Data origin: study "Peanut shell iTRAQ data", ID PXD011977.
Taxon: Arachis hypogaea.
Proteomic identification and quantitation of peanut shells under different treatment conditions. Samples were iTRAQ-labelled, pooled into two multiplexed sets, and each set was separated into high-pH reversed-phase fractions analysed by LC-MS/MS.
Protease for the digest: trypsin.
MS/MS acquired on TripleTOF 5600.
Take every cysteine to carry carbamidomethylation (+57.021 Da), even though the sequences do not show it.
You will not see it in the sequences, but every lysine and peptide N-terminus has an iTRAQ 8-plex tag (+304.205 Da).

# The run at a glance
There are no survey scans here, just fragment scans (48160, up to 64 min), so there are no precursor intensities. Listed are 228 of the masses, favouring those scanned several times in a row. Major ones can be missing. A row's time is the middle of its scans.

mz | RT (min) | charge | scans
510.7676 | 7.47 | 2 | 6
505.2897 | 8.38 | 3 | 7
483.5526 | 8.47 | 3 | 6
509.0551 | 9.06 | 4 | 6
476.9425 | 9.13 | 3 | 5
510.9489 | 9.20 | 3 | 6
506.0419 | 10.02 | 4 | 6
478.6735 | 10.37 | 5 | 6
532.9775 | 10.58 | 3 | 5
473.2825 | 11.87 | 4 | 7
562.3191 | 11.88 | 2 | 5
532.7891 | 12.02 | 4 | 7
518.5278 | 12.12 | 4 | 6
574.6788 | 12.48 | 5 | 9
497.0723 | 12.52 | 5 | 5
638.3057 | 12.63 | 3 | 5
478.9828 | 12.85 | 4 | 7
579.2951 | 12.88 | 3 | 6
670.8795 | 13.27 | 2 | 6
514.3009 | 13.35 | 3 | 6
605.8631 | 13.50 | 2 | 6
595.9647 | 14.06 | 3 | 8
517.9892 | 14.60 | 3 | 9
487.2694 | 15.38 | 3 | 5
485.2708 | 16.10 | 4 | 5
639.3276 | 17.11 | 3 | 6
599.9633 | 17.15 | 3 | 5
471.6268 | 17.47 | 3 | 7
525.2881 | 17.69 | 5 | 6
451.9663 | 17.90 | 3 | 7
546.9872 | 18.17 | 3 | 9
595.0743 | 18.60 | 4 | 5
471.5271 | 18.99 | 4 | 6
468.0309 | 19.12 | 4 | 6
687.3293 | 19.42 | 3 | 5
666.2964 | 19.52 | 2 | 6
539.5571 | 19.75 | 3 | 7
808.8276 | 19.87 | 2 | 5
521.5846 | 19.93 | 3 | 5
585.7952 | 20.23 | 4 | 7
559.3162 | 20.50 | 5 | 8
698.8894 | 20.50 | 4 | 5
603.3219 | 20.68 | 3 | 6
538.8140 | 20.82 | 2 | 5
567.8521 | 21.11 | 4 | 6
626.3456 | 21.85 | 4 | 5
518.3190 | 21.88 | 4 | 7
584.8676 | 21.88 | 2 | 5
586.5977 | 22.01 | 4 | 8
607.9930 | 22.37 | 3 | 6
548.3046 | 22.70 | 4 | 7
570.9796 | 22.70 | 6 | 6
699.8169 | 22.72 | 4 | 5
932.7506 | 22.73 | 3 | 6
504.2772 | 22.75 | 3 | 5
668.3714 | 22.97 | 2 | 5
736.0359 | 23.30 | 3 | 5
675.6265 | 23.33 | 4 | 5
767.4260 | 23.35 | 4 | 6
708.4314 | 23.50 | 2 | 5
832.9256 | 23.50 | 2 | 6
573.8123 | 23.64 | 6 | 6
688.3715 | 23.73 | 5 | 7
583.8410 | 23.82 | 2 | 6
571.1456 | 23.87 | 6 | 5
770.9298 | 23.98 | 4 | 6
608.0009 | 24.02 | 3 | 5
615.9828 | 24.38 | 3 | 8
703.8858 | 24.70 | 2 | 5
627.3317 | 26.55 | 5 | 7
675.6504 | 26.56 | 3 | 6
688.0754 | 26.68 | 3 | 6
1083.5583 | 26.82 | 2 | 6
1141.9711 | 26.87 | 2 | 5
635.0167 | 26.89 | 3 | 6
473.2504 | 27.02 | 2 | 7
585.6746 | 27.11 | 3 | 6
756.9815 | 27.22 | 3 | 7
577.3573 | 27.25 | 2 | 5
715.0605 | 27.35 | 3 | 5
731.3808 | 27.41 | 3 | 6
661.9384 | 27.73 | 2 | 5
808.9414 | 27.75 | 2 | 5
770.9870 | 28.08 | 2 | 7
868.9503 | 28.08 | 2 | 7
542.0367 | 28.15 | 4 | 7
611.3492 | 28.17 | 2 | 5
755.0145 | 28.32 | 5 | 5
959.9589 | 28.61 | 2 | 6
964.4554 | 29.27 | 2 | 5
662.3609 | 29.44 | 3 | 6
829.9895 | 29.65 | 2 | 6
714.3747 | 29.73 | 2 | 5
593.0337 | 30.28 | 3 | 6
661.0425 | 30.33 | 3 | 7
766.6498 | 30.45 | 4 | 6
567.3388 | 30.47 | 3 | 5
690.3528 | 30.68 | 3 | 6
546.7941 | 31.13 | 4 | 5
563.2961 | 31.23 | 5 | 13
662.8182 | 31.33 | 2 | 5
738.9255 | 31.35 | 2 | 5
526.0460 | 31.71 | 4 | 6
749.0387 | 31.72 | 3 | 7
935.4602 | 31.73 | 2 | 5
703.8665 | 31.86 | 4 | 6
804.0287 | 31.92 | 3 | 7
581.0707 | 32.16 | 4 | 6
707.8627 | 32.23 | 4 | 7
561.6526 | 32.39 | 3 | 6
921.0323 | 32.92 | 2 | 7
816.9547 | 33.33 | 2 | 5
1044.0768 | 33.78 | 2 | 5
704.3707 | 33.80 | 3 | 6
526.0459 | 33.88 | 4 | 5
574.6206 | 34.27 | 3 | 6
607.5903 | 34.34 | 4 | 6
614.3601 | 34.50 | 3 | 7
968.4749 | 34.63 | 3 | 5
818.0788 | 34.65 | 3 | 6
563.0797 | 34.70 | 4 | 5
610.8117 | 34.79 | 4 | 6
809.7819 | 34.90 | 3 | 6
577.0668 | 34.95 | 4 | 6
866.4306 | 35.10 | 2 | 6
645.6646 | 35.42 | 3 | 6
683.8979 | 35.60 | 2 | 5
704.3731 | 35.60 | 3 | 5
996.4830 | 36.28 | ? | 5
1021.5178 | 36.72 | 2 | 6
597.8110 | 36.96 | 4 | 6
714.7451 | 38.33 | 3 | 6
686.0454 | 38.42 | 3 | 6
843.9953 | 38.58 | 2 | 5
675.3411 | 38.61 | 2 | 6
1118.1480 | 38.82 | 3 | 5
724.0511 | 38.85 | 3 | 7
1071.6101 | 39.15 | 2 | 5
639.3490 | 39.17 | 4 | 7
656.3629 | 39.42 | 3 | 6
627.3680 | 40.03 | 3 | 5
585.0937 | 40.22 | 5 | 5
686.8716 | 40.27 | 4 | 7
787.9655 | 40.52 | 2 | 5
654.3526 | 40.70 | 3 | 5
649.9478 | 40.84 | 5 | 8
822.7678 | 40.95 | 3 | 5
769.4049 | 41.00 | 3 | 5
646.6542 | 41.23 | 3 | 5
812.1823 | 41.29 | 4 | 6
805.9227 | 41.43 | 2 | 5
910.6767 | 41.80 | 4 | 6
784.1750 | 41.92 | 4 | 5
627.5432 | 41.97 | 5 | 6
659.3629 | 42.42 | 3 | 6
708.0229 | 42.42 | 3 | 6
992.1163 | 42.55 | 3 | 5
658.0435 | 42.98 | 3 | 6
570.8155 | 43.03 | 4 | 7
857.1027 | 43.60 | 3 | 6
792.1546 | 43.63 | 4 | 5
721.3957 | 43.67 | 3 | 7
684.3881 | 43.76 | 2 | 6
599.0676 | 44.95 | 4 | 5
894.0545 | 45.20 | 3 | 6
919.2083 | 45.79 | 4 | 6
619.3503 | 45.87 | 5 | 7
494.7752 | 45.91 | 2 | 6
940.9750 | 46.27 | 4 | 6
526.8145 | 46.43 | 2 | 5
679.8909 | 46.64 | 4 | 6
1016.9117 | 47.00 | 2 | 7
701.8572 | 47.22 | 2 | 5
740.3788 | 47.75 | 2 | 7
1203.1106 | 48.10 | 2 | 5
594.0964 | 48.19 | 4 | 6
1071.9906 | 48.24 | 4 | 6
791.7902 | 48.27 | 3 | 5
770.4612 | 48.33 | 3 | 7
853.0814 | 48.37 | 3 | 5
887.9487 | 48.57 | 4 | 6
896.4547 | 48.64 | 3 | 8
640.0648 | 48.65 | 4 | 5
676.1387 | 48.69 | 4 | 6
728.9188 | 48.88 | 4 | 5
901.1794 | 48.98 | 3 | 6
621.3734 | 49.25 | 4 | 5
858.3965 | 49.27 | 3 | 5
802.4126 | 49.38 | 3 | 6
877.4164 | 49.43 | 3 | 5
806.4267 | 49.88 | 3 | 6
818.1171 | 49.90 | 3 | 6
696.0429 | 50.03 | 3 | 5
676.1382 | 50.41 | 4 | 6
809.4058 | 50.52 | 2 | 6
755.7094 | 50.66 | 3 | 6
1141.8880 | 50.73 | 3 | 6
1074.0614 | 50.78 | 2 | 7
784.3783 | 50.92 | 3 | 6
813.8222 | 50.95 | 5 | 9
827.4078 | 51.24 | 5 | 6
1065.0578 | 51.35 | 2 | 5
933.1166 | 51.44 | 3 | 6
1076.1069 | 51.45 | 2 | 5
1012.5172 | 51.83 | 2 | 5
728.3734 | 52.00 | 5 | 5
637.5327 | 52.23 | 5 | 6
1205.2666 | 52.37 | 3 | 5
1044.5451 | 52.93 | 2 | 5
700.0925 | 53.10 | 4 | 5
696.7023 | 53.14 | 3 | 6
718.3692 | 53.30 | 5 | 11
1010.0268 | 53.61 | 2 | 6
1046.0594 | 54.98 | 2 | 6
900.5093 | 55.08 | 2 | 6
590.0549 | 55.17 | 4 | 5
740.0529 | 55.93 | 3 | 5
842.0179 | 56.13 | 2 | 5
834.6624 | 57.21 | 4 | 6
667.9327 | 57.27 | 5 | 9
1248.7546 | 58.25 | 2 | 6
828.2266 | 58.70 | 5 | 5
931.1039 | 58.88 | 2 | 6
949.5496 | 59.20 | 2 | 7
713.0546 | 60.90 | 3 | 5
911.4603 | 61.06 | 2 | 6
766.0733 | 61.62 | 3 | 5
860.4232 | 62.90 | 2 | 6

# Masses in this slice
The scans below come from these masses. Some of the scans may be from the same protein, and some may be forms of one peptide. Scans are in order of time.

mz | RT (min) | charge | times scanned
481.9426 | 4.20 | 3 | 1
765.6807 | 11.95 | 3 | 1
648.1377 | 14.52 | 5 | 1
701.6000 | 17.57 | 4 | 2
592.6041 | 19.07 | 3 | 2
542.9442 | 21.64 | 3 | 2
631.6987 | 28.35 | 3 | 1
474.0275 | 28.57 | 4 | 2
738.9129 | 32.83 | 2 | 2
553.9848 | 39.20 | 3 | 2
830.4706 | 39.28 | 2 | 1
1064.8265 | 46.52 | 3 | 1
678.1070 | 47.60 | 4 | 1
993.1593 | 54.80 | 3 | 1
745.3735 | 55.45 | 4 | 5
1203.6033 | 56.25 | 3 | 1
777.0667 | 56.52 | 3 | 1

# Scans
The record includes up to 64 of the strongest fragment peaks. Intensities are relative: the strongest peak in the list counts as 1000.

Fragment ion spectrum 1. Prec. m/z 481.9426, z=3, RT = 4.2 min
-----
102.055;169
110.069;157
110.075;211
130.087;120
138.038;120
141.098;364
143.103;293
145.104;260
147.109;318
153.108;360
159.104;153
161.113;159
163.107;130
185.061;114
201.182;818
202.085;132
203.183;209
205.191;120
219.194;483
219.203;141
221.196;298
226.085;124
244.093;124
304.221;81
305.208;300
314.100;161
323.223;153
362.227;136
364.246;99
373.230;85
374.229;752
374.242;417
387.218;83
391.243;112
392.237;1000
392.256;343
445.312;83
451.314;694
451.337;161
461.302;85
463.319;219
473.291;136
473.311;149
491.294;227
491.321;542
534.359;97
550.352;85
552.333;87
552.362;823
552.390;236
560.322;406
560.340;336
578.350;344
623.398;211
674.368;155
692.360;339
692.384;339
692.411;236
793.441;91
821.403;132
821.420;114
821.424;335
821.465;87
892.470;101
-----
Call: SVSNEATK
P(correct): 99%
Source protein: Protein SIEVE ELEMENT OCCLUSION B (Ahy_B09g097957, A0A444XQB3)
Assigned peaks:
-----
102.055;169 "Imm-E"
110.069;157 "?"
110.075;211 "?"
130.087;120 "?"
138.038;120 "?"
141.098;364 "?"
143.103;293 "?"
145.104;260 "?"
147.109;318 "?"
153.108;360 "?"
159.104;153 "?"
161.113;159 "?"
163.107;130 "?"
185.061;114 "?"
201.182;818 "?"
202.085;132 "?"
203.183;209 "?"
205.191;120 "?"
219.194;483 "?"
219.203;141 "?"
221.196;298 "?"
226.085;124 "?"
244.093;124 "?"
304.221;81 "?"
305.208;300 "cleaved tag"
314.100;161 "?"
323.223;153 "?"
362.227;136 "?"
364.246;99 "a1"
373.230;85 "?"
374.229;752 "?"
374.242;417 "?"
387.218;83 "?"
391.243;112 "?"
392.237;1000 "b1"
392.256;343 "?"
445.312;83 "?"
451.314;694 "y1"
451.337;161 "?"
461.302;85 "?"
463.319;219 "a2"
473.291;136 "b2-H2O"
473.311;149 "?"
491.294;227 "?"
491.321;542 "b2"
534.359;97 "y2-H2O"
550.352;85 "a3"
552.333;87 "?"
552.362;823 "y2"
552.390;236 "?"
560.322;406 "?"
560.340;336 "b3-H2O"
578.350;344 "b3"
623.398;211 "y3"
674.368;155 "b4-H2O"
692.360;339 "?"
692.384;339 "b4"
692.411;236 "?"
793.441;91 "?"
821.403;132 "?"
821.420;114 "?"
821.424;335 "b5"
821.465;87 "?"
892.470;101 "b6"
-----

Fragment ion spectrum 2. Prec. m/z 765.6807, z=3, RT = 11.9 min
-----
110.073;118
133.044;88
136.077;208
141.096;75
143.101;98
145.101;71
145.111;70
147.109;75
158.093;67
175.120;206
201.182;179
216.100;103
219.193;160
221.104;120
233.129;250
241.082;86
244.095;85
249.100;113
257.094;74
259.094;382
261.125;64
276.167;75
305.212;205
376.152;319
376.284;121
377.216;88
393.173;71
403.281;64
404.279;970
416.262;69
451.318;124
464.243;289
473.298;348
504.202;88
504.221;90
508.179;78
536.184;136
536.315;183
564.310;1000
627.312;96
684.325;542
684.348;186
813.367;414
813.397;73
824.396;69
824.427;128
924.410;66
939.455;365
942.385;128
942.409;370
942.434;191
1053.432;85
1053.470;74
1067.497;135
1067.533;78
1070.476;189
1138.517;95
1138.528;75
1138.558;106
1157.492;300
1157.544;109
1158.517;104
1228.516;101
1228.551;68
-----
Call: VCPYDQASQEEGYSTTR
P(correct): 99%
Source protein: Glucosidase 2 subunit beta (Ahy_A04g020317, A0A445DHF7)
Assigned peaks:
-----
110.073;118 "?"
133.044;88 "Imm-C(cam)"
136.077;208 "Imm-Y"
141.096;75 "?"
143.101;98 "?"
145.101;71 "?"
145.111;70 "?"
147.109;75 "?"
158.093;67 "y1-NH3"
175.120;206 "y1"
201.182;179 "?"
216.100;103 "int(SQ)"
219.193;160 "?"
221.104;120 "?"
233.129;250 "int(PY-CO)"
241.082;86 "int(EE-H2O)"
244.095;85 "int(DQ)"
249.100;113 "?"
257.094;74 "?"
259.094;382 "int(EE)"
261.125;64 "int(PY)"
276.167;75 "y2"
305.212;205 "cleaved tag"
376.152;319 "int(PYD)"
376.284;121 "a1"
377.216;88 "y3"
393.173;71 "?"
403.281;64 "?"
404.279;970 "b1"
416.262;69 "?"
451.318;124 "?"
464.243;289 "y4"
473.298;348 "?"
504.202;88 "?"
504.221;90 "?"
508.179;78 "?"
536.184;136 "int(CPYD)"
536.315;183 "a2"
564.310;1000 "b2"
627.312;96 "y5"
684.325;542 "y6"
684.348;186 "?"
813.367;414 "y7"
813.397;73 "?"
824.396;69 "?"
824.427;128 "b4"
924.410;66 "y8-H2O"
939.455;365 "b5"
942.385;128 "?"
942.409;370 "y8"
942.434;191 "?"
1053.432;85 "y9-NH3"
1053.470;74 "?"
1067.497;135 "b6"
1067.533;78 "?"
1070.476;189 "y9"
1138.517;95 "?"
1138.528;75 "?"
1138.558;106 "b7"
1157.492;300 "y10"
1157.544;109 "?"
1158.517;104 "?"
1228.516;101 "?"
1228.551;68 "y11"
-----

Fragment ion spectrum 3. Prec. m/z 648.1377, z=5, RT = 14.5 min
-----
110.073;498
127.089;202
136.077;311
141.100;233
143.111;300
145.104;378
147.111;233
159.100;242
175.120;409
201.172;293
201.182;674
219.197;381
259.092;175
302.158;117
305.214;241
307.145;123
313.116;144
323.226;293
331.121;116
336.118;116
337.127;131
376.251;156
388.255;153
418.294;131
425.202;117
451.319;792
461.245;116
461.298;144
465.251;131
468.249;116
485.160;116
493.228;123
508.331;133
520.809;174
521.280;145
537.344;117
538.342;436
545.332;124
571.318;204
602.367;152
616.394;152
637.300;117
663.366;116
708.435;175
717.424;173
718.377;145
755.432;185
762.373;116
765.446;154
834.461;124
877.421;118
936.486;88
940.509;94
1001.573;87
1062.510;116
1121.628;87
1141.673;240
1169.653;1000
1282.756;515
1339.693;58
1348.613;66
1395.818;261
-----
Call: KSSEEIINTGNDASENTEGLSK at M+1
P(correct): 60%
Competing matches: KSSEEIINTGN[Deamidated]DASENTEGLSK (confidence 25%); KSSEEIINTGNDASEN[Deamidated]TEGLSK (confidence 5%)
Source protein: Glucosidase 2 subunit beta (Ahy_A04g020317, A0A445DHF7)
Assigned peaks (first sequence):
-----
110.073;498 "?"
127.089;202 "?"
136.077;311 "?"
141.100;233 "?"
143.111;300 "?"
145.104;378 "?"
147.111;233 "?"
159.100;242 "?"
175.120;409 "?"
201.172;293 "?"
201.182;674 "?"
219.197;381 "?"
259.092;175 "?"
302.158;117 "?"
305.214;241 "?"
307.145;123 "?"
313.116;144 "?"
323.226;293 "?"
331.121;116 "int(SEN)"
336.118;116 "?"
337.127;131 "?"
376.251;156 "?"
388.255;153 "?"
418.294;131 "?"
425.202;117 "?"
451.319;792 "y1"
461.245;116 "?"
461.298;144 "?"
465.251;131 "?"
468.249;116 "?"
485.160;116 "?"
493.228;123 "?"
508.331;133 "?"
520.809;174 "b4 2+"
521.280;145 "?"
537.344;117 "?"
538.342;436 "y2"
545.332;124 "?"
571.318;204 "?"
602.367;152 "?"
616.394;152 "?"
637.300;117 "?"
663.366;116 "?"
708.435;175 "?"
717.424;173 "?"
718.377;145 "?"
755.432;185 "b8 2+"
762.373;116 "?"
765.446;154 "?"
834.461;124 "b10 2+"
877.421;118 "?"
936.486;88 "?"
940.509;94 "?"
1001.573;87 "?"
1062.510;116 "?"
1121.628;87 "?"
1141.673;240 "?"
1169.653;1000 "b5"
1282.756;515 "b6"
1339.693;58 "y10"
1348.613;66 "?"
1395.818;261 "b7"
-----

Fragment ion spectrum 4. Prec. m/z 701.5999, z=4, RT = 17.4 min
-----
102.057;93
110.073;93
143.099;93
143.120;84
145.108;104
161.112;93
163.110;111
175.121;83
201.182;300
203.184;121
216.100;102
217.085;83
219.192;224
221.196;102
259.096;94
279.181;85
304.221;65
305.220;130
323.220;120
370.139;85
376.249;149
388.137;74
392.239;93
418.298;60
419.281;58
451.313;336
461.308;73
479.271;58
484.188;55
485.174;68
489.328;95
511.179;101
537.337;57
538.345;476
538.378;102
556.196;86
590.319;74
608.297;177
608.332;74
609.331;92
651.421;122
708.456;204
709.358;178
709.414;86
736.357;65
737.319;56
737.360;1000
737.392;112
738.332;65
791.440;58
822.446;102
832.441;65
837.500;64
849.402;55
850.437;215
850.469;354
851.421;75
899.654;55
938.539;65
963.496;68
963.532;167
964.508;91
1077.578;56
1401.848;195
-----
Call: SSEEIINTGNDASENTEGLSK
P(correct): 99%
Source protein: Glucosidase 2 subunit beta (Ahy_A04g020317, A0A445DHF7)
Assigned peaks:
-----
102.057;93 "?"
110.073;93 "?"
143.099;93 "?"
143.120;84 "?"
145.108;104 "?"
161.112;93 "?"
163.110;111 "?"
175.121;83 "?"
201.182;300 "?"
203.184;121 "?"
216.100;102 "?"
217.085;83 "?"
219.192;224 "?"
221.196;102 "?"
259.096;94 "?"
279.181;85 "?"
304.221;65 "?"
305.220;130 "?"
323.220;120 "?"
370.139;85 "?"
376.249;149 "?"
388.137;74 "?"
392.239;93 "b1"
418.298;60 "?"
419.281;58 "?"
451.313;336 "y1"
461.308;73 "?"
479.271;58 "b2"
484.188;55 "?"
485.174;68 "?"
489.328;95 "?"
511.179;101 "?"
537.337;57 "?"
538.345;476 "y2"
538.378;102 "?"
556.196;86 "?"
590.319;74 "b3-H2O"
608.297;177 "?"
608.332;74 "?"
609.331;92 "?"
651.421;122 "y3"
708.456;204 "y4"
709.358;178 "a4"
709.414;86 "?"
736.357;65 "?"
737.319;56 "?"
737.360;1000 "b4"
737.392;112 "?"
738.332;65 "?"
791.440;58 "?"
822.446;102 "a5"
832.441;65 "b5-H2O"
837.500;64 "y5"
849.402;55 "?"
850.437;215 "b5"
850.469;354 "?"
851.421;75 "?"
899.654;55 "?"
938.539;65 "y6"
963.496;68 "?"
963.532;167 "b6"
964.508;91 "?"
1077.578;56 "b7"
1401.848;195 "?"
-----

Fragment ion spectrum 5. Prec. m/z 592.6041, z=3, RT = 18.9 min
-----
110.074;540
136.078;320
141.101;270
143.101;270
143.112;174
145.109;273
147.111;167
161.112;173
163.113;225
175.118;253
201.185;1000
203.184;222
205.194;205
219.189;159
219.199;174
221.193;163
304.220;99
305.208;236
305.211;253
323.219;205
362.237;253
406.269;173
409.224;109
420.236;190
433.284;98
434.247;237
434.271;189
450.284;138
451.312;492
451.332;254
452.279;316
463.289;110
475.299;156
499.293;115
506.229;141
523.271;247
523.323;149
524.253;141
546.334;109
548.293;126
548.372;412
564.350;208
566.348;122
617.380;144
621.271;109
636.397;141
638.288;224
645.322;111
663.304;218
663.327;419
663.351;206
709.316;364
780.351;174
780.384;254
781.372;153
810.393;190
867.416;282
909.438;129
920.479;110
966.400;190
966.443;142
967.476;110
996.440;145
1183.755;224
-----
Call: ENDFGEAADNFSR
P(correct): 99%
Source protein: Tetratricopeptide SHNi-TPR domain-containing protein (Ahy_B05g079494, A0A444Z9Z3)
Assigned peaks:
-----
110.074;540 "?"
136.078;320 "?"
141.101;270 "?"
143.101;270 "?"
143.112;174 "?"
145.109;273 "?"
147.111;167 "?"
161.112;173 "?"
163.113;225 "?"
175.118;253 "y1"
201.185;1000 "?"
203.184;222 "?"
205.194;205 "?"
219.189;159 "?"
219.199;174 "?"
221.193;163 "?"
304.220;99 "?"
305.208;236 "?"
305.211;253 "cleaved tag"
323.219;205 "?"
362.237;253 "?"
406.269;173 "?"
409.224;109 "y3"
420.236;190 "?"
433.284;98 "?"
434.247;237 "b1"
434.271;189 "?"
450.284;138 "?"
451.312;492 "?"
451.332;254 "?"
452.279;316 "?"
463.289;110 "?"
475.299;156 "?"
499.293;115 "?"
506.229;141 "y4-NH3"
523.271;247 "y4"
523.323;149 "?"
524.253;141 "?"
546.334;109 "?"
548.293;126 "b2"
548.372;412 "?"
564.350;208 "?"
566.348;122 "?"
617.380;144 "?"
621.271;109 "y5-NH3"
636.397;141 "?"
638.288;224 "y5"
645.322;111 "b3-H2O"
663.304;218 "?"
663.327;419 "b3"
663.351;206 "?"
709.316;364 "y6"
780.351;174 "y7"
780.384;254 "?"
781.372;153 "?"
810.393;190 "b4"
867.416;282 "b5"
909.438;129 "?"
920.479;110 "?"
966.400;190 "?"
966.443;142 "y9"
967.476;110 "?"
996.440;145 "b6"
1183.755;224 "?"
-----

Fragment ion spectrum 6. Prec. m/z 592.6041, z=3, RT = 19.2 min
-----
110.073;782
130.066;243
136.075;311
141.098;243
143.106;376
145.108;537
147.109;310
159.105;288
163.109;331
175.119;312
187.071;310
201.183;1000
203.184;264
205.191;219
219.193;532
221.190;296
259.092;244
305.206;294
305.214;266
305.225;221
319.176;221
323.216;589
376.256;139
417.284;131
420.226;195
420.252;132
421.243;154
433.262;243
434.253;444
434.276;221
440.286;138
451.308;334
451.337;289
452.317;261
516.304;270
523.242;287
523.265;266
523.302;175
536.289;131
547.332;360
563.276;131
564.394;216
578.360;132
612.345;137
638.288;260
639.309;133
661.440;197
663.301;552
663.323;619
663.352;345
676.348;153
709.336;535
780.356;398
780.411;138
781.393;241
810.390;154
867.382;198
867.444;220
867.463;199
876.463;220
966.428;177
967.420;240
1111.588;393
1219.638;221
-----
Same precursor as scan 5 and at about the same time. The peaks in common include scan 5's b1, b3, b4, y1, y4, y5, y7 and y9.
Call: ENDFGEAADNFSR
P(correct): 99%
Source protein: Tetratricopeptide SHNi-TPR domain-containing protein (Ahy_B05g079494, A0A444Z9Z3)
Assigned peaks:
-----
110.073;782 "?"
130.066;243 "?"
136.075;311 "?"
141.098;243 "?"
143.106;376 "?"
145.108;537 "?"
147.109;310 "?"
159.105;288 "?"
163.109;331 "?"
175.119;312 "y1"
187.071;310 "?"
201.183;1000 "?"
203.184;264 "?"
205.191;219 "?"
219.193;532 "?"
221.190;296 "?"
259.092;244 "?"
305.206;294 "?"
305.214;266 "cleaved tag"
305.225;221 "?"
319.176;221 "?"
323.216;589 "?"
376.256;139 "?"
417.284;131 "?"
420.226;195 "?"
420.252;132 "?"
421.243;154 "?"
433.262;243 "?"
434.253;444 "b1"
434.276;221 "?"
440.286;138 "?"
451.308;334 "?"
451.337;289 "?"
452.317;261 "?"
516.304;270 "?"
523.242;287 "?"
523.265;266 "y4"
523.302;175 "?"
536.289;131 "?"
547.332;360 "?"
563.276;131 "?"
564.394;216 "?"
578.360;132 "?"
612.345;137 "?"
638.288;260 "y5"
639.309;133 "?"
661.440;197 "?"
663.301;552 "?"
663.323;619 "b3"
663.352;345 "?"
676.348;153 "?"
709.336;535 "y6"
780.356;398 "y7"
780.411;138 "?"
781.393;241 "?"
810.390;154 "b4"
867.382;198 "?"
867.444;220 "?"
867.463;199 "?"
876.463;220 "?"
966.428;177 "y9"
967.420;240 "?"
1111.588;393 "?"
1219.638;221 "?"
-----

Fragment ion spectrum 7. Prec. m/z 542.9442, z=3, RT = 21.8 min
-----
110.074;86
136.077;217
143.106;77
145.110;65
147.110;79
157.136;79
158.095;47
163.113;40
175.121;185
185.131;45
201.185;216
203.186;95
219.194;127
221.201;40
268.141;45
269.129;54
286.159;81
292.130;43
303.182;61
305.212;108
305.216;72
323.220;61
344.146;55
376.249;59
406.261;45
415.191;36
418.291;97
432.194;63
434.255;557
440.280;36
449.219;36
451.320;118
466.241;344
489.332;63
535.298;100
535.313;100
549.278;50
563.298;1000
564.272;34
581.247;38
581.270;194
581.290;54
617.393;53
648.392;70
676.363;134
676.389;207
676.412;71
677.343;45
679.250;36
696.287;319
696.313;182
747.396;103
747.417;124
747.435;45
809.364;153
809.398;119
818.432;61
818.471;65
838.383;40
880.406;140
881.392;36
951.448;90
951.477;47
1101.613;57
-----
Call: EEIAALDDYQR
P(correct): 99%
Source protein: Protein SIEVE ELEMENT OCCLUSION B (Ahy_B09g097957, A0A444XQB3)
Assigned peaks:
-----
110.074;86 "?"
136.077;217 "Imm-Y"
143.106;77 "?"
145.110;65 "?"
147.110;79 "?"
157.136;79 "?"
158.095;47 "y1-NH3"
163.113;40 "?"
175.121;185 "y1"
185.131;45 "int(IA)"
201.185;216 "?"
203.186;95 "?"
219.194;127 "?"
221.201;40 "?"
268.141;45 "?"
269.129;54 "?"
286.159;81 "?"
292.130;43 "int(YQ)"
303.182;61 "y2"
305.212;108 "cleaved tag"
305.216;72 "?"
323.220;61 "?"
344.146;55 "int(LDD)"
376.249;59 "?"
406.261;45 "a1"
415.191;36 "?"
418.291;97 "?"
432.194;63 "y7-NH3 2+"
434.255;557 "b1"
440.280;36 "?"
449.219;36 "y3-NH3"
451.320;118 "?"
466.241;344 "y3"
489.332;63 "?"
535.298;100 "a2"
535.313;100 "?"
549.278;50 "?"
563.298;1000 "b2"
564.272;34 "?"
581.247;38 "?"
581.270;194 "y4"
581.290;54 "?"
617.393;53 "?"
648.392;70 "a3"
676.363;134 "?"
676.389;207 "b3"
676.412;71 "?"
677.343;45 "?"
679.250;36 "?"
696.287;319 "y5"
696.313;182 "?"
747.396;103 "?"
747.417;124 "b4"
747.435;45 "?"
809.364;153 "y6"
809.398;119 "?"
818.432;61 "?"
818.471;65 "b5"
838.383;40 "?"
880.406;140 "y7"
881.392;36 "?"
951.448;90 "y8"
951.477;47 "?"
1101.613;57 "?"
-----

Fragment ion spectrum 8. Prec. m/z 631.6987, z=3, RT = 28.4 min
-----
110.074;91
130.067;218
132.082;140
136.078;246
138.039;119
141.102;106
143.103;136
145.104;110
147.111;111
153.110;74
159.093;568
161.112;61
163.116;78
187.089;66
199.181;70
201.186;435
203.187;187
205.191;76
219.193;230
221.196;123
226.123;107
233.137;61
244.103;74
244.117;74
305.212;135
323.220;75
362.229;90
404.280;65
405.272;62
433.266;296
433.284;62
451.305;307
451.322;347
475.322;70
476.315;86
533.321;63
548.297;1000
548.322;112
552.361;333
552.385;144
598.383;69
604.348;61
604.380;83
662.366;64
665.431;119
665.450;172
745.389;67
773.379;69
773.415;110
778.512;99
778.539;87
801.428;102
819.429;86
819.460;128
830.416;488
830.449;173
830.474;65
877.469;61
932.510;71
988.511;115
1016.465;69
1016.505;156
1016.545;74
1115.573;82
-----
Call: QDPQGWVILTK
P(correct): 99%
Source protein: Protein SIEVE ELEMENT OCCLUSION B (Ahy_B09g097957, A0A444XQB3)
Assigned peaks:
-----
110.074;91 "?"
130.067;218 "?"
132.082;140 "?"
136.078;246 "?"
138.039;119 "?"
141.102;106 "?"
143.103;136 "?"
145.104;110 "?"
147.111;111 "?"
153.110;74 "?"
159.093;568 "Imm-W"
161.112;61 "?"
163.116;78 "?"
187.089;66 "?"
199.181;70 "?"
201.186;435 "?"
203.187;187 "?"
205.191;76 "?"
219.193;230 "?"
221.196;123 "?"
226.123;107 "?"
233.137;61 "?"
244.103;74 "?"
244.117;74 "?"
305.212;135 "cleaved tag"
323.220;75 "?"
362.229;90 "?"
404.280;65 "?"
405.272;62 "a1"
433.266;296 "b1"
433.284;62 "?"
451.305;307 "?"
451.322;347 "y1"
475.322;70 "?"
476.315;86 "?"
533.321;63 "?"
548.297;1000 "b2"
548.322;112 "?"
552.361;333 "y2"
552.385;144 "?"
598.383;69 "?"
604.348;61 "?"
604.380;83 "?"
662.366;64 "?"
665.431;119 "?"
665.450;172 "y3"
745.389;67 "?"
773.379;69 "?"
773.415;110 "b4"
778.512;99 "?"
778.539;87 "y4"
801.428;102 "?"
819.429;86 "?"
819.460;128 "?"
830.416;488 "b5"
830.449;173 "?"
830.474;65 "?"
877.469;61 "?"
932.510;71 "?"
988.511;115 "a6"
1016.465;69 "?"
1016.505;156 "b6"
1016.545;74 "?"
1115.573;82 "b7"
-----

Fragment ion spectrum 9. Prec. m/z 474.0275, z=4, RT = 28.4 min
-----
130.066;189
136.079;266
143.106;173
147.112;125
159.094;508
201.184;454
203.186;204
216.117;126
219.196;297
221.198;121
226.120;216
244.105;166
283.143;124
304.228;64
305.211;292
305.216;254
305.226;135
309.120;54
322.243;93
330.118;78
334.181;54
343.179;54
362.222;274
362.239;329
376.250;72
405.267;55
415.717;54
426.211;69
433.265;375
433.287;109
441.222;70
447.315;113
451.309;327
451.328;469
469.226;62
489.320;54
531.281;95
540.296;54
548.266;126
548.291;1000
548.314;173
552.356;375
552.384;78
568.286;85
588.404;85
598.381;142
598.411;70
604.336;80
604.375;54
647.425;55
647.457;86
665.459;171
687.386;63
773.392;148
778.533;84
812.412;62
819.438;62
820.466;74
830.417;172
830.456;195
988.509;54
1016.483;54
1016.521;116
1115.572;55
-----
The same neutral mass as scan 8, at another charge and at about the same time. Shared peaks include that scan's b1, b2, b5, b6, b7, y2, y3 and y4.
Call: QDPQGWVILTK
P(correct): 99%
Source protein: Protein SIEVE ELEMENT OCCLUSION B (Ahy_B09g097957, A0A444XQB3)
Assigned peaks:
-----
130.066;189 "?"
136.079;266 "?"
143.106;173 "?"
147.112;125 "?"
159.094;508 "Imm-W"
201.184;454 "?"
203.186;204 "?"
216.117;126 "?"
219.196;297 "?"
221.198;121 "?"
226.120;216 "?"
244.105;166 "?"
283.143;124 "?"
304.228;64 "?"
305.211;292 "cleaved tag"
305.216;254 "?"
305.226;135 "?"
309.120;54 "?"
322.243;93 "?"
330.118;78 "?"
334.181;54 "?"
343.179;54 "?"
362.222;274 "?"
362.239;329 "?"
376.250;72 "?"
405.267;55 "a1"
415.717;54 "?"
426.211;69 "?"
433.265;375 "b1"
433.287;109 "?"
441.222;70 "?"
447.315;113 "?"
451.309;327 "y1"
451.328;469 "?"
469.226;62 "?"
489.320;54 "?"
531.281;95 "b2-NH3"
540.296;54 "?"
548.266;126 "?"
548.291;1000 "b2"
548.314;173 "?"
552.356;375 "y2"
552.384;78 "?"
568.286;85 "?"
588.404;85 "?"
598.381;142 "?"
598.411;70 "?"
604.336;80 "?"
604.375;54 "?"
647.425;55 "y3-H2O"
647.457;86 "?"
665.459;171 "y3"
687.386;63 "?"
773.392;148 "b4"
778.533;84 "y4"
812.412;62 "b5-H2O"
819.438;62 "?"
820.466;74 "?"
830.417;172 "b5"
830.456;195 "?"
988.509;54 "?"
1016.483;54 "?"
1016.521;116 "b6"
1115.572;55 "b7"
-----

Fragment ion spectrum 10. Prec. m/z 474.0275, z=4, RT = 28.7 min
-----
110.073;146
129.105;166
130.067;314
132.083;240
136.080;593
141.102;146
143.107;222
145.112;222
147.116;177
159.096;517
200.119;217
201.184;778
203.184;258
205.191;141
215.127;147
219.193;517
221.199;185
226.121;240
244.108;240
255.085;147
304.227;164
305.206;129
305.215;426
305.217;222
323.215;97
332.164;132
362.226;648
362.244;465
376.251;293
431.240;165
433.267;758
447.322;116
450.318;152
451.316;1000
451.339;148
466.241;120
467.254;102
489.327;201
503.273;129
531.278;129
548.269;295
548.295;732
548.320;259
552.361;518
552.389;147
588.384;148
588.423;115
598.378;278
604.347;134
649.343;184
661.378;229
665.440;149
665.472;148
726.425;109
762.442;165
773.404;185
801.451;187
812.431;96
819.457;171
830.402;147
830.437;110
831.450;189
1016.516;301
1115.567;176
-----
The same precursor as scan 9 and at about the same time. Recurring here: scan 9's b1, b2, b4, b6, b7, y1 and y2.
Call: QDPQGWVILTK
P(correct): 99%
Source protein: Protein SIEVE ELEMENT OCCLUSION B (Ahy_B09g097957, A0A444XQB3)
Assigned peaks:
-----
110.073;146 "?"
129.105;166 "?"
130.067;314 "?"
132.083;240 "?"
136.080;593 "?"
141.102;146 "?"
143.107;222 "?"
145.112;222 "?"
147.116;177 "?"
159.096;517 "?"
200.119;217 "?"
201.184;778 "?"
203.184;258 "?"
205.191;141 "?"
215.127;147 "?"
219.193;517 "?"
221.199;185 "?"
226.121;240 "?"
244.108;240 "?"
255.085;147 "?"
304.227;164 "?"
305.206;129 "?"
305.215;426 "?"
305.217;222 "?"
323.215;97 "?"
332.164;132 "?"
362.226;648 "?"
362.244;465 "?"
376.251;293 "?"
431.240;165 "?"
433.267;758 "b1"
447.322;116 "?"
450.318;152 "?"
451.316;1000 "y1"
451.339;148 "?"
466.241;120 "?"
467.254;102 "?"
489.327;201 "?"
503.273;129 "?"
531.278;129 "b2-NH3"
548.269;295 "?"
548.295;732 "b2"
548.320;259 "?"
552.361;518 "y2"
552.389;147 "?"
588.384;148 "?"
588.423;115 "?"
598.378;278 "?"
604.347;134 "?"
649.343;184 "?"
661.378;229 "?"
665.440;149 "y3"
665.472;148 "?"
726.425;109 "?"
762.442;165 "?"
773.404;185 "b4"
801.451;187 "?"
812.431;96 "b5-H2O"
819.457;171 "?"
830.402;147 "?"
830.437;110 "b5"
831.450;189 "?"
1016.516;301 "b6"
1115.567;176 "b7"
-----

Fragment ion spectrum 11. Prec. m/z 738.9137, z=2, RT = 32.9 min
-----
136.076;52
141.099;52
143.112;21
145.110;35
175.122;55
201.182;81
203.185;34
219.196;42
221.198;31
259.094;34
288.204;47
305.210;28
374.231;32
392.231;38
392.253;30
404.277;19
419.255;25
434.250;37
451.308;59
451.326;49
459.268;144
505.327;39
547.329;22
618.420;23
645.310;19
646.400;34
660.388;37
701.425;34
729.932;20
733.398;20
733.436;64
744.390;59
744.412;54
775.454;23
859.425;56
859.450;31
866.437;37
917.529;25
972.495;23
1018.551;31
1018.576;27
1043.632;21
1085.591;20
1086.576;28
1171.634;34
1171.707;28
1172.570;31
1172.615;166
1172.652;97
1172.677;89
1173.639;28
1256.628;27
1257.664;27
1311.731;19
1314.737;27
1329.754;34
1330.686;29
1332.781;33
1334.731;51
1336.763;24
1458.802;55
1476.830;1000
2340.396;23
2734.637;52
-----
Call: SLLDVADNLGR
P(correct): 90%
Source protein: GrpE protein homolog (Ahy_A07g031245, A0A445C3C5)
Assigned peaks:
-----
136.076;52 "?"
141.099;52 "?"
143.112;21 "?"
145.110;35 "?"
175.122;55 "y1"
201.182;81 "?"
203.185;34 "?"
219.196;42 "?"
221.198;31 "?"
259.094;34 "?"
288.204;47 "?"
305.210;28 "cleaved tag"
374.231;32 "?"
392.231;38 "?"
392.253;30 "?"
404.277;19 "?"
419.255;25 "?"
434.250;37 "?"
451.308;59 "?"
451.326;49 "?"
459.268;144 "y4"
505.327;39 "b2"
547.329;22 "?"
618.420;23 "b3"
645.310;19 "?"
646.400;34 "?"
660.388;37 "?"
701.425;34 "?"
729.932;20 "?"
733.398;20 "?"
733.436;64 "b4"
744.390;59 "y7"
744.412;54 "?"
775.454;23 "?"
859.425;56 "y8"
859.450;31 "?"
866.437;37 "?"
917.529;25 "?"
972.495;23 "y9"
1018.551;31 "?"
1018.576;27 "b7"
1043.632;21 "?"
1085.591;20 "y10"
1086.576;28 "?"
1171.634;34 "?"
1171.707;28 "?"
1172.570;31 "?"
1172.615;166 "?"
1172.652;97 "?"
1172.677;89 "?"
1173.639;28 "?"
1256.628;27 "?"
1257.664;27 "?"
1311.731;19 "?"
1314.737;27 "?"
1329.754;34 "?"
1330.686;29 "?"
1332.781;33 "?"
1334.731;51 "?"
1336.763;24 "?"
1458.802;55 "?"
1476.830;1000 "precursor"
2340.396;23 "?"
2734.637;52 "?"
-----

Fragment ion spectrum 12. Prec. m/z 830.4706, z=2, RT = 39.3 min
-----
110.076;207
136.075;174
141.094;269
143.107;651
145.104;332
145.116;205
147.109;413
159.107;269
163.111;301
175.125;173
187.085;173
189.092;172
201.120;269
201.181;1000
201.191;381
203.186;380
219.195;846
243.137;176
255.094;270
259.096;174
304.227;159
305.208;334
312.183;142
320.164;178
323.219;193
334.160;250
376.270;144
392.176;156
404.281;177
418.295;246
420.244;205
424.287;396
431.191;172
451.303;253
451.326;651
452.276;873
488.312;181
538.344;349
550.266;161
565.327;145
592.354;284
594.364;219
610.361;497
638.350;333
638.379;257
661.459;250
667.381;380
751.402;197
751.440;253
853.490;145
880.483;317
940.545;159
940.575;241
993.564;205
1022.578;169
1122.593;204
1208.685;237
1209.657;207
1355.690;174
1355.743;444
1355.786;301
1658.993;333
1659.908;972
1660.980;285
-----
Call: FWIEIESK
P(correct): 99%
Source protein: Protein SIEVE ELEMENT OCCLUSION B (Ahy_B09g097957, A0A444XQB3)
Assigned peaks:
-----
110.076;207 "?"
136.075;174 "?"
141.094;269 "?"
143.107;651 "?"
145.104;332 "?"
145.116;205 "?"
147.109;413 "?"
159.107;269 "?"
163.111;301 "?"
175.125;173 "?"
187.085;173 "?"
189.092;172 "?"
201.120;269 "?"
201.181;1000 "?"
201.191;381 "?"
203.186;380 "?"
219.195;846 "?"
243.137;176 "?"
255.094;270 "?"
259.096;174 "?"
304.227;159 "?"
305.208;334 "cleaved tag"
312.183;142 "?"
320.164;178 "?"
323.219;193 "?"
334.160;250 "?"
376.270;144 "?"
392.176;156 "?"
404.281;177 "?"
418.295;246 "?"
420.244;205 "?"
424.287;396 "a1"
431.191;172 "?"
451.303;253 "?"
451.326;651 "y1"
452.276;873 "b1"
488.312;181 "?"
538.344;349 "y2"
550.266;161 "?"
565.327;145 "?"
592.354;284 "?"
594.364;219 "?"
610.361;497 "a2"
638.350;333 "b2"
638.379;257 "?"
661.459;250 "?"
667.381;380 "y3"
751.402;197 "?"
751.440;253 "b3"
853.490;145 "?"
880.483;317 "b4"
940.545;159 "?"
940.575;241 "?"
993.564;205 "b5"
1022.578;169 "y6"
1122.593;204 "b6"
1208.685;237 "y7"
1209.657;207 "b7"
1355.690;174 "?"
1355.743;444 "?"
1355.786;301 "?"
1658.993;333 "?"
1659.908;972 "?"
1660.980;285 "?"
-----

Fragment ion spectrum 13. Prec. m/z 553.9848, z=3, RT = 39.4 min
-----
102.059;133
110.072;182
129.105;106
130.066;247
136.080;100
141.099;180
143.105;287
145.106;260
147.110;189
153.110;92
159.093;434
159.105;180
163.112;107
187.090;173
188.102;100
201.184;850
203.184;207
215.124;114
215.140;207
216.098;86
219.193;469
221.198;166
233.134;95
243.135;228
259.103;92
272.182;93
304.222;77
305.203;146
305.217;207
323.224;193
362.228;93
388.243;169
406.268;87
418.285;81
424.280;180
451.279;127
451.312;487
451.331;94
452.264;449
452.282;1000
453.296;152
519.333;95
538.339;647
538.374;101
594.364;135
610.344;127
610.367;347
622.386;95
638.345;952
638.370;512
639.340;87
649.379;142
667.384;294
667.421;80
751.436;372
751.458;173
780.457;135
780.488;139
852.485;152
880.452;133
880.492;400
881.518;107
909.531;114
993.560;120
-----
The same neutral mass as scan 12, at another charge and at about the same time. Recurring here: scan 12's b1, b3, b4, b5 and y3.
Call: FWIEIESK
P(correct): 99%
Source protein: Protein SIEVE ELEMENT OCCLUSION B (Ahy_B09g097957, A0A444XQB3)
Assigned peaks:
-----
102.059;133 "?"
110.072;182 "?"
129.105;106 "?"
130.066;247 "?"
136.080;100 "?"
141.099;180 "?"
143.105;287 "?"
145.106;260 "?"
147.110;189 "?"
153.110;92 "?"
159.093;434 "Imm-W"
159.105;180 "?"
163.112;107 "?"
187.090;173 "?"
188.102;100 "?"
201.184;850 "?"
203.184;207 "?"
215.124;114 "?"
215.140;207 "?"
216.098;86 "?"
219.193;469 "?"
221.198;166 "?"
233.134;95 "?"
243.135;228 "?"
259.103;92 "?"
272.182;93 "?"
304.222;77 "?"
305.203;146 "?"
305.217;207 "?"
323.224;193 "?"
362.228;93 "?"
388.243;169 "?"
406.268;87 "?"
418.285;81 "?"
424.280;180 "a1"
451.279;127 "?"
451.312;487 "y1"
451.331;94 "?"
452.264;449 "?"
452.282;1000 "b1"
453.296;152 "?"
519.333;95 "?"
538.339;647 "?"
538.374;101 "?"
594.364;135 "?"
610.344;127 "?"
610.367;347 "a2"
622.386;95 "?"
638.345;952 "?"
638.370;512 "b2"
639.340;87 "?"
649.379;142 "y3-H2O"
667.384;294 "y3"
667.421;80 "?"
751.436;372 "b3"
751.458;173 "?"
780.457;135 "?"
780.488;139 "y4"
852.485;152 "?"
880.452;133 "?"
880.492;400 "b4"
881.518;107 "?"
909.531;114 "y5"
993.560;120 "b5"
-----

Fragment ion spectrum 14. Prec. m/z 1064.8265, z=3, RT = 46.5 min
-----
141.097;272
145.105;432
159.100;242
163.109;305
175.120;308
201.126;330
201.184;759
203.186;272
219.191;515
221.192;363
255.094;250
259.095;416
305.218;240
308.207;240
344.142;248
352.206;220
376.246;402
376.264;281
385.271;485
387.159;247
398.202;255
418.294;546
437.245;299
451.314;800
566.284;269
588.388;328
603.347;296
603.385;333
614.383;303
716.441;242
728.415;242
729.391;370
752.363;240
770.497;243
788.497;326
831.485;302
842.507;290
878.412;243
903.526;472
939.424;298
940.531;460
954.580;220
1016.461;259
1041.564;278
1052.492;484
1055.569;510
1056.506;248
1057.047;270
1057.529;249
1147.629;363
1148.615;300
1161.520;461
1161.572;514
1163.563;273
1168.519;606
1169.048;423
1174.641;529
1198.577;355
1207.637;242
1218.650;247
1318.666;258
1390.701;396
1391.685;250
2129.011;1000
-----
Call: not identified

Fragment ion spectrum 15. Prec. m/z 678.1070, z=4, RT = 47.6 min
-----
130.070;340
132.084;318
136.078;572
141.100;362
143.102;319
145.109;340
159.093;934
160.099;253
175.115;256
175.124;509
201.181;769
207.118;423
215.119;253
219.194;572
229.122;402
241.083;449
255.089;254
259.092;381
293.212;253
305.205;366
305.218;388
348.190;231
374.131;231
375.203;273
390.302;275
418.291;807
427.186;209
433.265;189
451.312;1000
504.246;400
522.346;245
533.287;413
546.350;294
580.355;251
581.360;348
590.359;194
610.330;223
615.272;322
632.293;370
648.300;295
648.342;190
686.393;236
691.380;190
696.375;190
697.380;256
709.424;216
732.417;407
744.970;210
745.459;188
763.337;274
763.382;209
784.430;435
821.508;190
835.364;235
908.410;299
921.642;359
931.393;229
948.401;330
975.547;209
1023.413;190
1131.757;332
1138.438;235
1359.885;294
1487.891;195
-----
Call: IQEGLELEEEDVEALQEK
P(correct): 90%
Source protein: Micro-fibrillar-associated protein 1 C-terminal domain-containing protein (Ahy_B03g068765, A0A445AAR6)
Assigned peaks:
-----
130.070;340 "?"
132.084;318 "?"
136.078;572 "?"
141.100;362 "?"
143.102;319 "?"
145.109;340 "?"
159.093;934 "?"
160.099;253 "?"
175.115;256 "?"
175.124;509 "?"
201.181;769 "?"
207.118;423 "?"
215.119;253 "?"
219.194;572 "?"
229.122;402 "?"
241.083;449 "?"
255.089;254 "?"
259.092;381 "?"
293.212;253 "?"
305.205;366 "?"
305.218;388 "?"
348.190;231 "?"
374.131;231 "?"
375.203;273 "?"
390.302;275 "a1"
418.291;807 "b1"
427.186;209 "?"
433.265;189 "?"
451.312;1000 "y1"
504.246;400 "?"
522.346;245 "?"
533.287;413 "?"
546.350;294 "b2"
580.355;251 "y2"
581.360;348 "?"
590.359;194 "?"
610.330;223 "?"
615.272;322 "?"
632.293;370 "?"
648.300;295 "?"
648.342;190 "?"
686.393;236 "?"
691.380;190 "y3-NH3"
696.375;190 "?"
697.380;256 "?"
709.424;216 "?"
732.417;407 "b4"
744.970;210 "?"
745.459;188 "?"
763.337;274 "?"
763.382;209 "?"
784.430;435 "?"
821.508;190 "y4"
835.364;235 "?"
908.410;299 "?"
921.642;359 "?"
931.393;229 "?"
948.401;330 "?"
975.547;209 "?"
1023.413;190 "?"
1131.757;332 "?"
1138.438;235 "?"
1359.885;294 "?"
1487.891;195 "?"
-----

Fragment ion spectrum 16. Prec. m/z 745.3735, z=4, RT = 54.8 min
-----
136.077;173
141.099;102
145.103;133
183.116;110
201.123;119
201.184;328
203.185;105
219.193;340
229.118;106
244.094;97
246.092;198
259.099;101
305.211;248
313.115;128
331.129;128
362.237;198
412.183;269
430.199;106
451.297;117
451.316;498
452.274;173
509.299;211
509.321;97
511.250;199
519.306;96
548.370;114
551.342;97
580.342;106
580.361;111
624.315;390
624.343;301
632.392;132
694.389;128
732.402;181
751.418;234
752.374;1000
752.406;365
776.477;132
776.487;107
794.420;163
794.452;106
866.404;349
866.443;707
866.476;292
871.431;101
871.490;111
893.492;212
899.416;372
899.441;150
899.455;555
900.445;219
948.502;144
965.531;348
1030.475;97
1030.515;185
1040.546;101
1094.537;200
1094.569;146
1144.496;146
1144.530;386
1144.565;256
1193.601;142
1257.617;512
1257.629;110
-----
Call: GFDQFMNLVVDNTVEVN[Deamidated]GNEK
P(correct): 75%
Competing matches: GFDQFMNLVVDNTVEVNGN[Deamidated]EK (confidence 25%)
Source protein: Small nuclear ribonucleoprotein G (Ahy_A10g047164, A0A445B1U5)
Assigned peaks (first sequence):
-----
136.077;173 "?"
141.099;102 "?"
145.103;133 "?"
183.116;110 "?"
201.123;119 "?"
201.184;328 "?"
203.185;105 "?"
219.193;340 "?"
229.118;106 "?"
244.094;97 "?"
246.092;198 "?"
259.099;101 "?"
305.211;248 "cleaved tag"
313.115;128 "?"
331.129;128 "?"
362.237;198 "b1"
412.183;269 "?"
430.199;106 "?"
451.297;117 "?"
451.316;498 "y1"
452.274;173 "?"
509.299;211 "b2"
509.321;97 "?"
511.250;199 "?"
519.306;96 "?"
548.370;114 "?"
551.342;97 "?"
580.342;106 "?"
580.361;111 "y2"
624.315;390 "?"
624.343;301 "?"
632.392;132 "?"
694.389;128 "?"
732.402;181 "?"
751.418;234 "y4"
752.374;1000 "b4"
752.406;365 "?"
776.477;132 "?"
776.487;107 "?"
794.420;163 "?"
794.452;106 "?"
866.404;349 "?"
866.443;707 "y5"
866.476;292 "?"
871.431;101 "?"
871.490;111 "?"
893.492;212 "?"
899.416;372 "?"
899.441;150 "?"
899.455;555 "b5"
900.445;219 "?"
948.502;144 "y6-NH3"
965.531;348 "y6"
1030.475;97 "?"
1030.515;185 "b6"
1040.546;101 "y16 2+"
1094.537;200 "?"
1094.569;146 "y7"
1144.496;146 "?"
1144.530;386 "b7"
1144.565;256 "?"
1193.601;142 "?"
1257.617;512 "?"
1257.629;110 "b8"
-----

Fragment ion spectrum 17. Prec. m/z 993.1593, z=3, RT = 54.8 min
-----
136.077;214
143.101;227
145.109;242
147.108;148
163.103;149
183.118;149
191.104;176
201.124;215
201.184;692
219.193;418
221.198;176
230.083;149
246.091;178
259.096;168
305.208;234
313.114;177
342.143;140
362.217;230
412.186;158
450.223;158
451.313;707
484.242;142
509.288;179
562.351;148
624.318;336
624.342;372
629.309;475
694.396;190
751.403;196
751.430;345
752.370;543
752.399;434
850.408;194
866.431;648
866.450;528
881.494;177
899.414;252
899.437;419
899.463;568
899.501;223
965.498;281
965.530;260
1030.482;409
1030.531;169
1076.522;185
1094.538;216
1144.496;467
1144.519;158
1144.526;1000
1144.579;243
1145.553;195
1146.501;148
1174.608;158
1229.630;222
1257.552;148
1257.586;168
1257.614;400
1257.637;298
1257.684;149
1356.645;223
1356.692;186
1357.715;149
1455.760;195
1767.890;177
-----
Call: GFDQFMNLVVDNTVEVNGNEK
P(correct): 99%
Source protein: Small nuclear ribonucleoprotein G (Ahy_A10g047164, A0A445B1U5)
Assigned peaks:
-----
136.077;214 "?"
143.101;227 "?"
145.109;242 "?"
147.108;148 "?"
163.103;149 "?"
183.118;149 "?"
191.104;176 "?"
201.124;215 "?"
201.184;692 "?"
219.193;418 "?"
221.198;176 "?"
230.083;149 "?"
246.091;178 "?"
259.096;168 "?"
305.208;234 "cleaved tag"
313.114;177 "?"
342.143;140 "?"
362.217;230 "?"
412.186;158 "?"
450.223;158 "?"
451.313;707 "y1"
484.242;142 "?"
509.288;179 "?"
562.351;148 "y2-H2O"
624.318;336 "b3"
624.342;372 "?"
629.309;475 "?"
694.396;190 "y3"
751.403;196 "?"
751.430;345 "y4"
752.370;543 "?"
752.399;434 "b4"
850.408;194 "?"
866.431;648 "?"
866.450;528 "?"
881.494;177 "?"
899.414;252 "?"
899.437;419 "?"
899.463;568 "b5"
899.501;223 "?"
965.498;281 "y15-H2O 2+"
965.530;260 "?"
1030.482;409 "b6"
1030.531;169 "?"
1076.522;185 "?"
1094.538;216 "?"
1144.496;467 "?"
1144.519;158 "?"
1144.526;1000 "b7"
1144.579;243 "?"
1145.553;195 "?"
1146.501;148 "?"
1174.608;158 "y8-H2O"
1229.630;222 "?"
1257.552;148 "?"
1257.586;168 "?"
1257.614;400 "b8"
1257.637;298 "?"
1257.684;149 "?"
1356.645;223 "?"
1356.692;186 "b9"
1357.715;149 "?"
1455.760;195 "b10"
1767.890;177 "b13-H2O"
-----

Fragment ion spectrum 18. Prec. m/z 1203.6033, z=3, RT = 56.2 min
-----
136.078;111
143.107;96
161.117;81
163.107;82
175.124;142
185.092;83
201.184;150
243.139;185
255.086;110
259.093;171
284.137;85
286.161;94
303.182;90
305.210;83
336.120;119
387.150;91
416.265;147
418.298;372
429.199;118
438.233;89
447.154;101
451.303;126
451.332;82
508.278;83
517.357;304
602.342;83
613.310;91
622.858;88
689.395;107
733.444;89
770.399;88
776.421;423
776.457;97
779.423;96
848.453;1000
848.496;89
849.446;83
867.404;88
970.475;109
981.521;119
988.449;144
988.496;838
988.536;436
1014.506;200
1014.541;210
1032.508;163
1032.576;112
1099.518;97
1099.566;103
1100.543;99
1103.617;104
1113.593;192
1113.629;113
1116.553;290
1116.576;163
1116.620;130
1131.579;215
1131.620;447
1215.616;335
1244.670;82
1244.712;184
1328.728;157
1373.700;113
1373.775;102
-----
Call: LVTDDPSVIETTLEQYGDLVQPDSSSVLQR
P(correct): 90%
Source protein: 3-hydroxyisobutyryl-CoA hydrolase (Ahy_A02g009487, A0A445EH80)
Assigned peaks:
-----
136.078;111 "Imm-Y"
143.107;96 "?"
161.117;81 "?"
163.107;82 "?"
175.124;142 "?"
185.092;83 "int(PS)"
201.184;150 "?"
243.139;185 "?"
255.086;110 "?"
259.093;171 "?"
284.137;85 "?"
286.161;94 "?"
303.182;90 "y2"
305.210;83 "?"
336.120;119 "int(YGD)"
387.150;91 "int(PDSS)"
416.265;147 "y3"
418.298;372 "b1"
429.199;118 "?"
438.233;89 "?"
447.154;101 "?"
451.303;126 "?"
451.332;82 "?"
508.278;83 "?"
517.357;304 "b2"
602.342;83 "?"
613.310;91 "?"
622.858;88 "?"
689.395;107 "y6"
733.444;89 "b4"
770.399;88 "?"
776.421;423 "y7"
776.457;97 "?"
779.423;96 "?"
848.453;1000 "b5"
848.496;89 "?"
849.446;83 "?"
867.404;88 "?"
970.475;109 "?"
981.521;119 "?"
988.449;144 "?"
988.496;838 "y9"
988.536;436 "?"
1014.506;200 "?"
1014.541;210 "b7-H2O"
1032.508;163 "?"
1032.576;112 "?"
1099.518;97 "y10-NH3"
1099.566;103 "?"
1100.543;99 "?"
1103.617;104 "?"
1113.593;192 "b8-H2O"
1113.629;113 "?"
1116.553;290 "y10"
1116.576;163 "?"
1116.620;130 "?"
1131.579;215 "?"
1131.620;447 "b8"
1215.616;335 "y11"
1244.670;82 "?"
1244.712;184 "b9"
1328.728;157 "y12"
1373.700;113 "?"
1373.775;102 "?"
-----

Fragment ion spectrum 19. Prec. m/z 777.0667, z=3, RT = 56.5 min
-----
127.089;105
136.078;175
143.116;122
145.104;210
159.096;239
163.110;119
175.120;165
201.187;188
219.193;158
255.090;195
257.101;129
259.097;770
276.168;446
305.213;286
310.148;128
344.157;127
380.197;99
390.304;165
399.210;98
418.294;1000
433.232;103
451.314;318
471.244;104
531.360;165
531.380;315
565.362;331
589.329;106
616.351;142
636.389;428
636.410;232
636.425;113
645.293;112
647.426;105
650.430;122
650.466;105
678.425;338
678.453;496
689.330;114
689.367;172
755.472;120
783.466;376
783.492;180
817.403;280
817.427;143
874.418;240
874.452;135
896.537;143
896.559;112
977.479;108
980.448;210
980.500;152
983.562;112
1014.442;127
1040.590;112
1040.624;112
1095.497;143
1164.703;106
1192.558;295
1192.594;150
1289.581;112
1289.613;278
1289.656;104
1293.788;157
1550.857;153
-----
Call: IFAFLSGPPDYGAGQLDTR
P(correct): 99%
Source protein: Uncharacterized protein (Ahy_A03g017040, A0A445E523)
Assigned peaks:
-----
127.089;105 "?"
136.078;175 "Imm-Y"
143.116;122 "?"
145.104;210 "?"
159.096;239 "?"
163.110;119 "?"
175.120;165 "y1"
201.187;188 "?"
219.193;158 "?"
255.090;195 "?"
257.101;129 "?"
259.097;770 "?"
276.168;446 "y2"
305.213;286 "cleaved tag"
310.148;128 "?"
344.157;127 "?"
380.197;99 "?"
390.304;165 "a1"
399.210;98 "?"
418.294;1000 "b1"
433.232;103 "?"
451.314;318 "?"
471.244;104 "?"
531.360;165 "?"
531.380;315 "?"
565.362;331 "b2"
589.329;106 "?"
616.351;142 "?"
636.389;428 "?"
636.410;232 "b3"
636.425;113 "?"
645.293;112 "?"
647.426;105 "?"
650.430;122 "?"
650.466;105 "?"
678.425;338 "?"
678.453;496 "?"
689.330;114 "?"
689.367;172 "y6"
755.472;120 "?"
783.466;376 "b4"
783.492;180 "?"
817.403;280 "?"
817.427;143 "y8"
874.418;240 "y17-NH3 2+"
874.452;135 "?"
896.537;143 "?"
896.559;112 "b5"
977.479;108 "?"
980.448;210 "?"
980.500;152 "?"
983.562;112 "?"
1014.442;127 "?"
1040.590;112 "?"
1040.624;112 "b7"
1095.497;143 "y10"
1164.703;106 "?"
1192.558;295 "y11"
1192.594;150 "?"
1289.581;112 "?"
1289.613;278 "y12"
1289.656;104 "?"
1293.788;157 "?"
1550.857;153 "?"
-----

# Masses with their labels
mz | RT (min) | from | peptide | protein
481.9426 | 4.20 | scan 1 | SVSNEATK | Protein SIEVE ELEMENT OCCLUSION B (A0A444XQB3)
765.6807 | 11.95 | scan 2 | VCPYDQASQEEGYSTTR | Glucosidase 2 subunit beta (A0A445DHF7)
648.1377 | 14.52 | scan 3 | KSSEEIINTGNDASENTEGLSK at M+1 (uncertain) | Glucosidase 2 subunit beta (A0A445DHF7)
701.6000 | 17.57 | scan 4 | SSEEIINTGNDASENTEGLSK | Glucosidase 2 subunit beta (A0A445DHF7)
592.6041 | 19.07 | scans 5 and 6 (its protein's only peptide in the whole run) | ENDFGEAADNFSR | Tetratricopeptide SHNi-TPR domain-containing protein (A0A444Z9Z3) (rests on one peptide)
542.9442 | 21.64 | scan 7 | EEIAALDDYQR | Protein SIEVE ELEMENT OCCLUSION B (A0A444XQB3)
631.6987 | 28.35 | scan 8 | QDPQGWVILTK | Protein SIEVE ELEMENT OCCLUSION B (A0A444XQB3)
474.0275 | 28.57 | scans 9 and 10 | QDPQGWVILTK | Protein SIEVE ELEMENT OCCLUSION B (A0A444XQB3)
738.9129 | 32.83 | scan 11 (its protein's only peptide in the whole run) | SLLDVADNLGR | GrpE protein homolog (A0A445C3C5) (rests on one peptide)
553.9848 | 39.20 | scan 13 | FWIEIESK | Protein SIEVE ELEMENT OCCLUSION B (A0A444XQB3)
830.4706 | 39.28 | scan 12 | FWIEIESK | Protein SIEVE ELEMENT OCCLUSION B (A0A444XQB3)
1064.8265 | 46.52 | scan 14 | no label | -
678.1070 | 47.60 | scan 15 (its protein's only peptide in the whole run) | IQEGLELEEEDVEALQEK | Micro-fibrillar-associated protein 1 C-terminal domain-containing protein (A0A445AAR6) (rests on one peptide)
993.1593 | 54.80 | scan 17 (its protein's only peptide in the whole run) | GFDQFMNLVVDNTVEVNGNEK | Small nuclear ribonucleoprotein G (A0A445B1U5) (rests on one peptide)
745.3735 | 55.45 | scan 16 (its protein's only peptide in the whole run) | GFDQFMNLVVDNTVEVN[Deamidated]GNEK (site uncertain) | Small nuclear ribonucleoprotein G (A0A445B1U5) (rests on one peptide)
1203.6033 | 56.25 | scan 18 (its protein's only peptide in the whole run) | LVTDDPSVIETTLEQYGDLVQPDSSSVLQR | 3-hydroxyisobutyryl-CoA hydrolase (A0A445EH80) (rests on one peptide)
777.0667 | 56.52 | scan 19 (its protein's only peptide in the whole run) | IFAFLSGPPDYGAGQLDTR | Uncharacterized protein (A0A445E523) (rests on one peptide)

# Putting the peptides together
- Scans 1, 7, 8, 9, 10, 12 and 13: 4 peptides of Protein SIEVE ELEMENT OCCLUSION B (Ahy_B09g097957, A0A444XQB3). These scans cover residues 156-163, 250-260, 517-524 and 549-559 of its 656 residues.
- Scans 2, 3 and 4: 3 peptides of Glucosidase 2 subunit beta (Ahy_A04g020317, A0A445DHF7). These scans cover residues 307-328 and 515-531 of its 620 residues.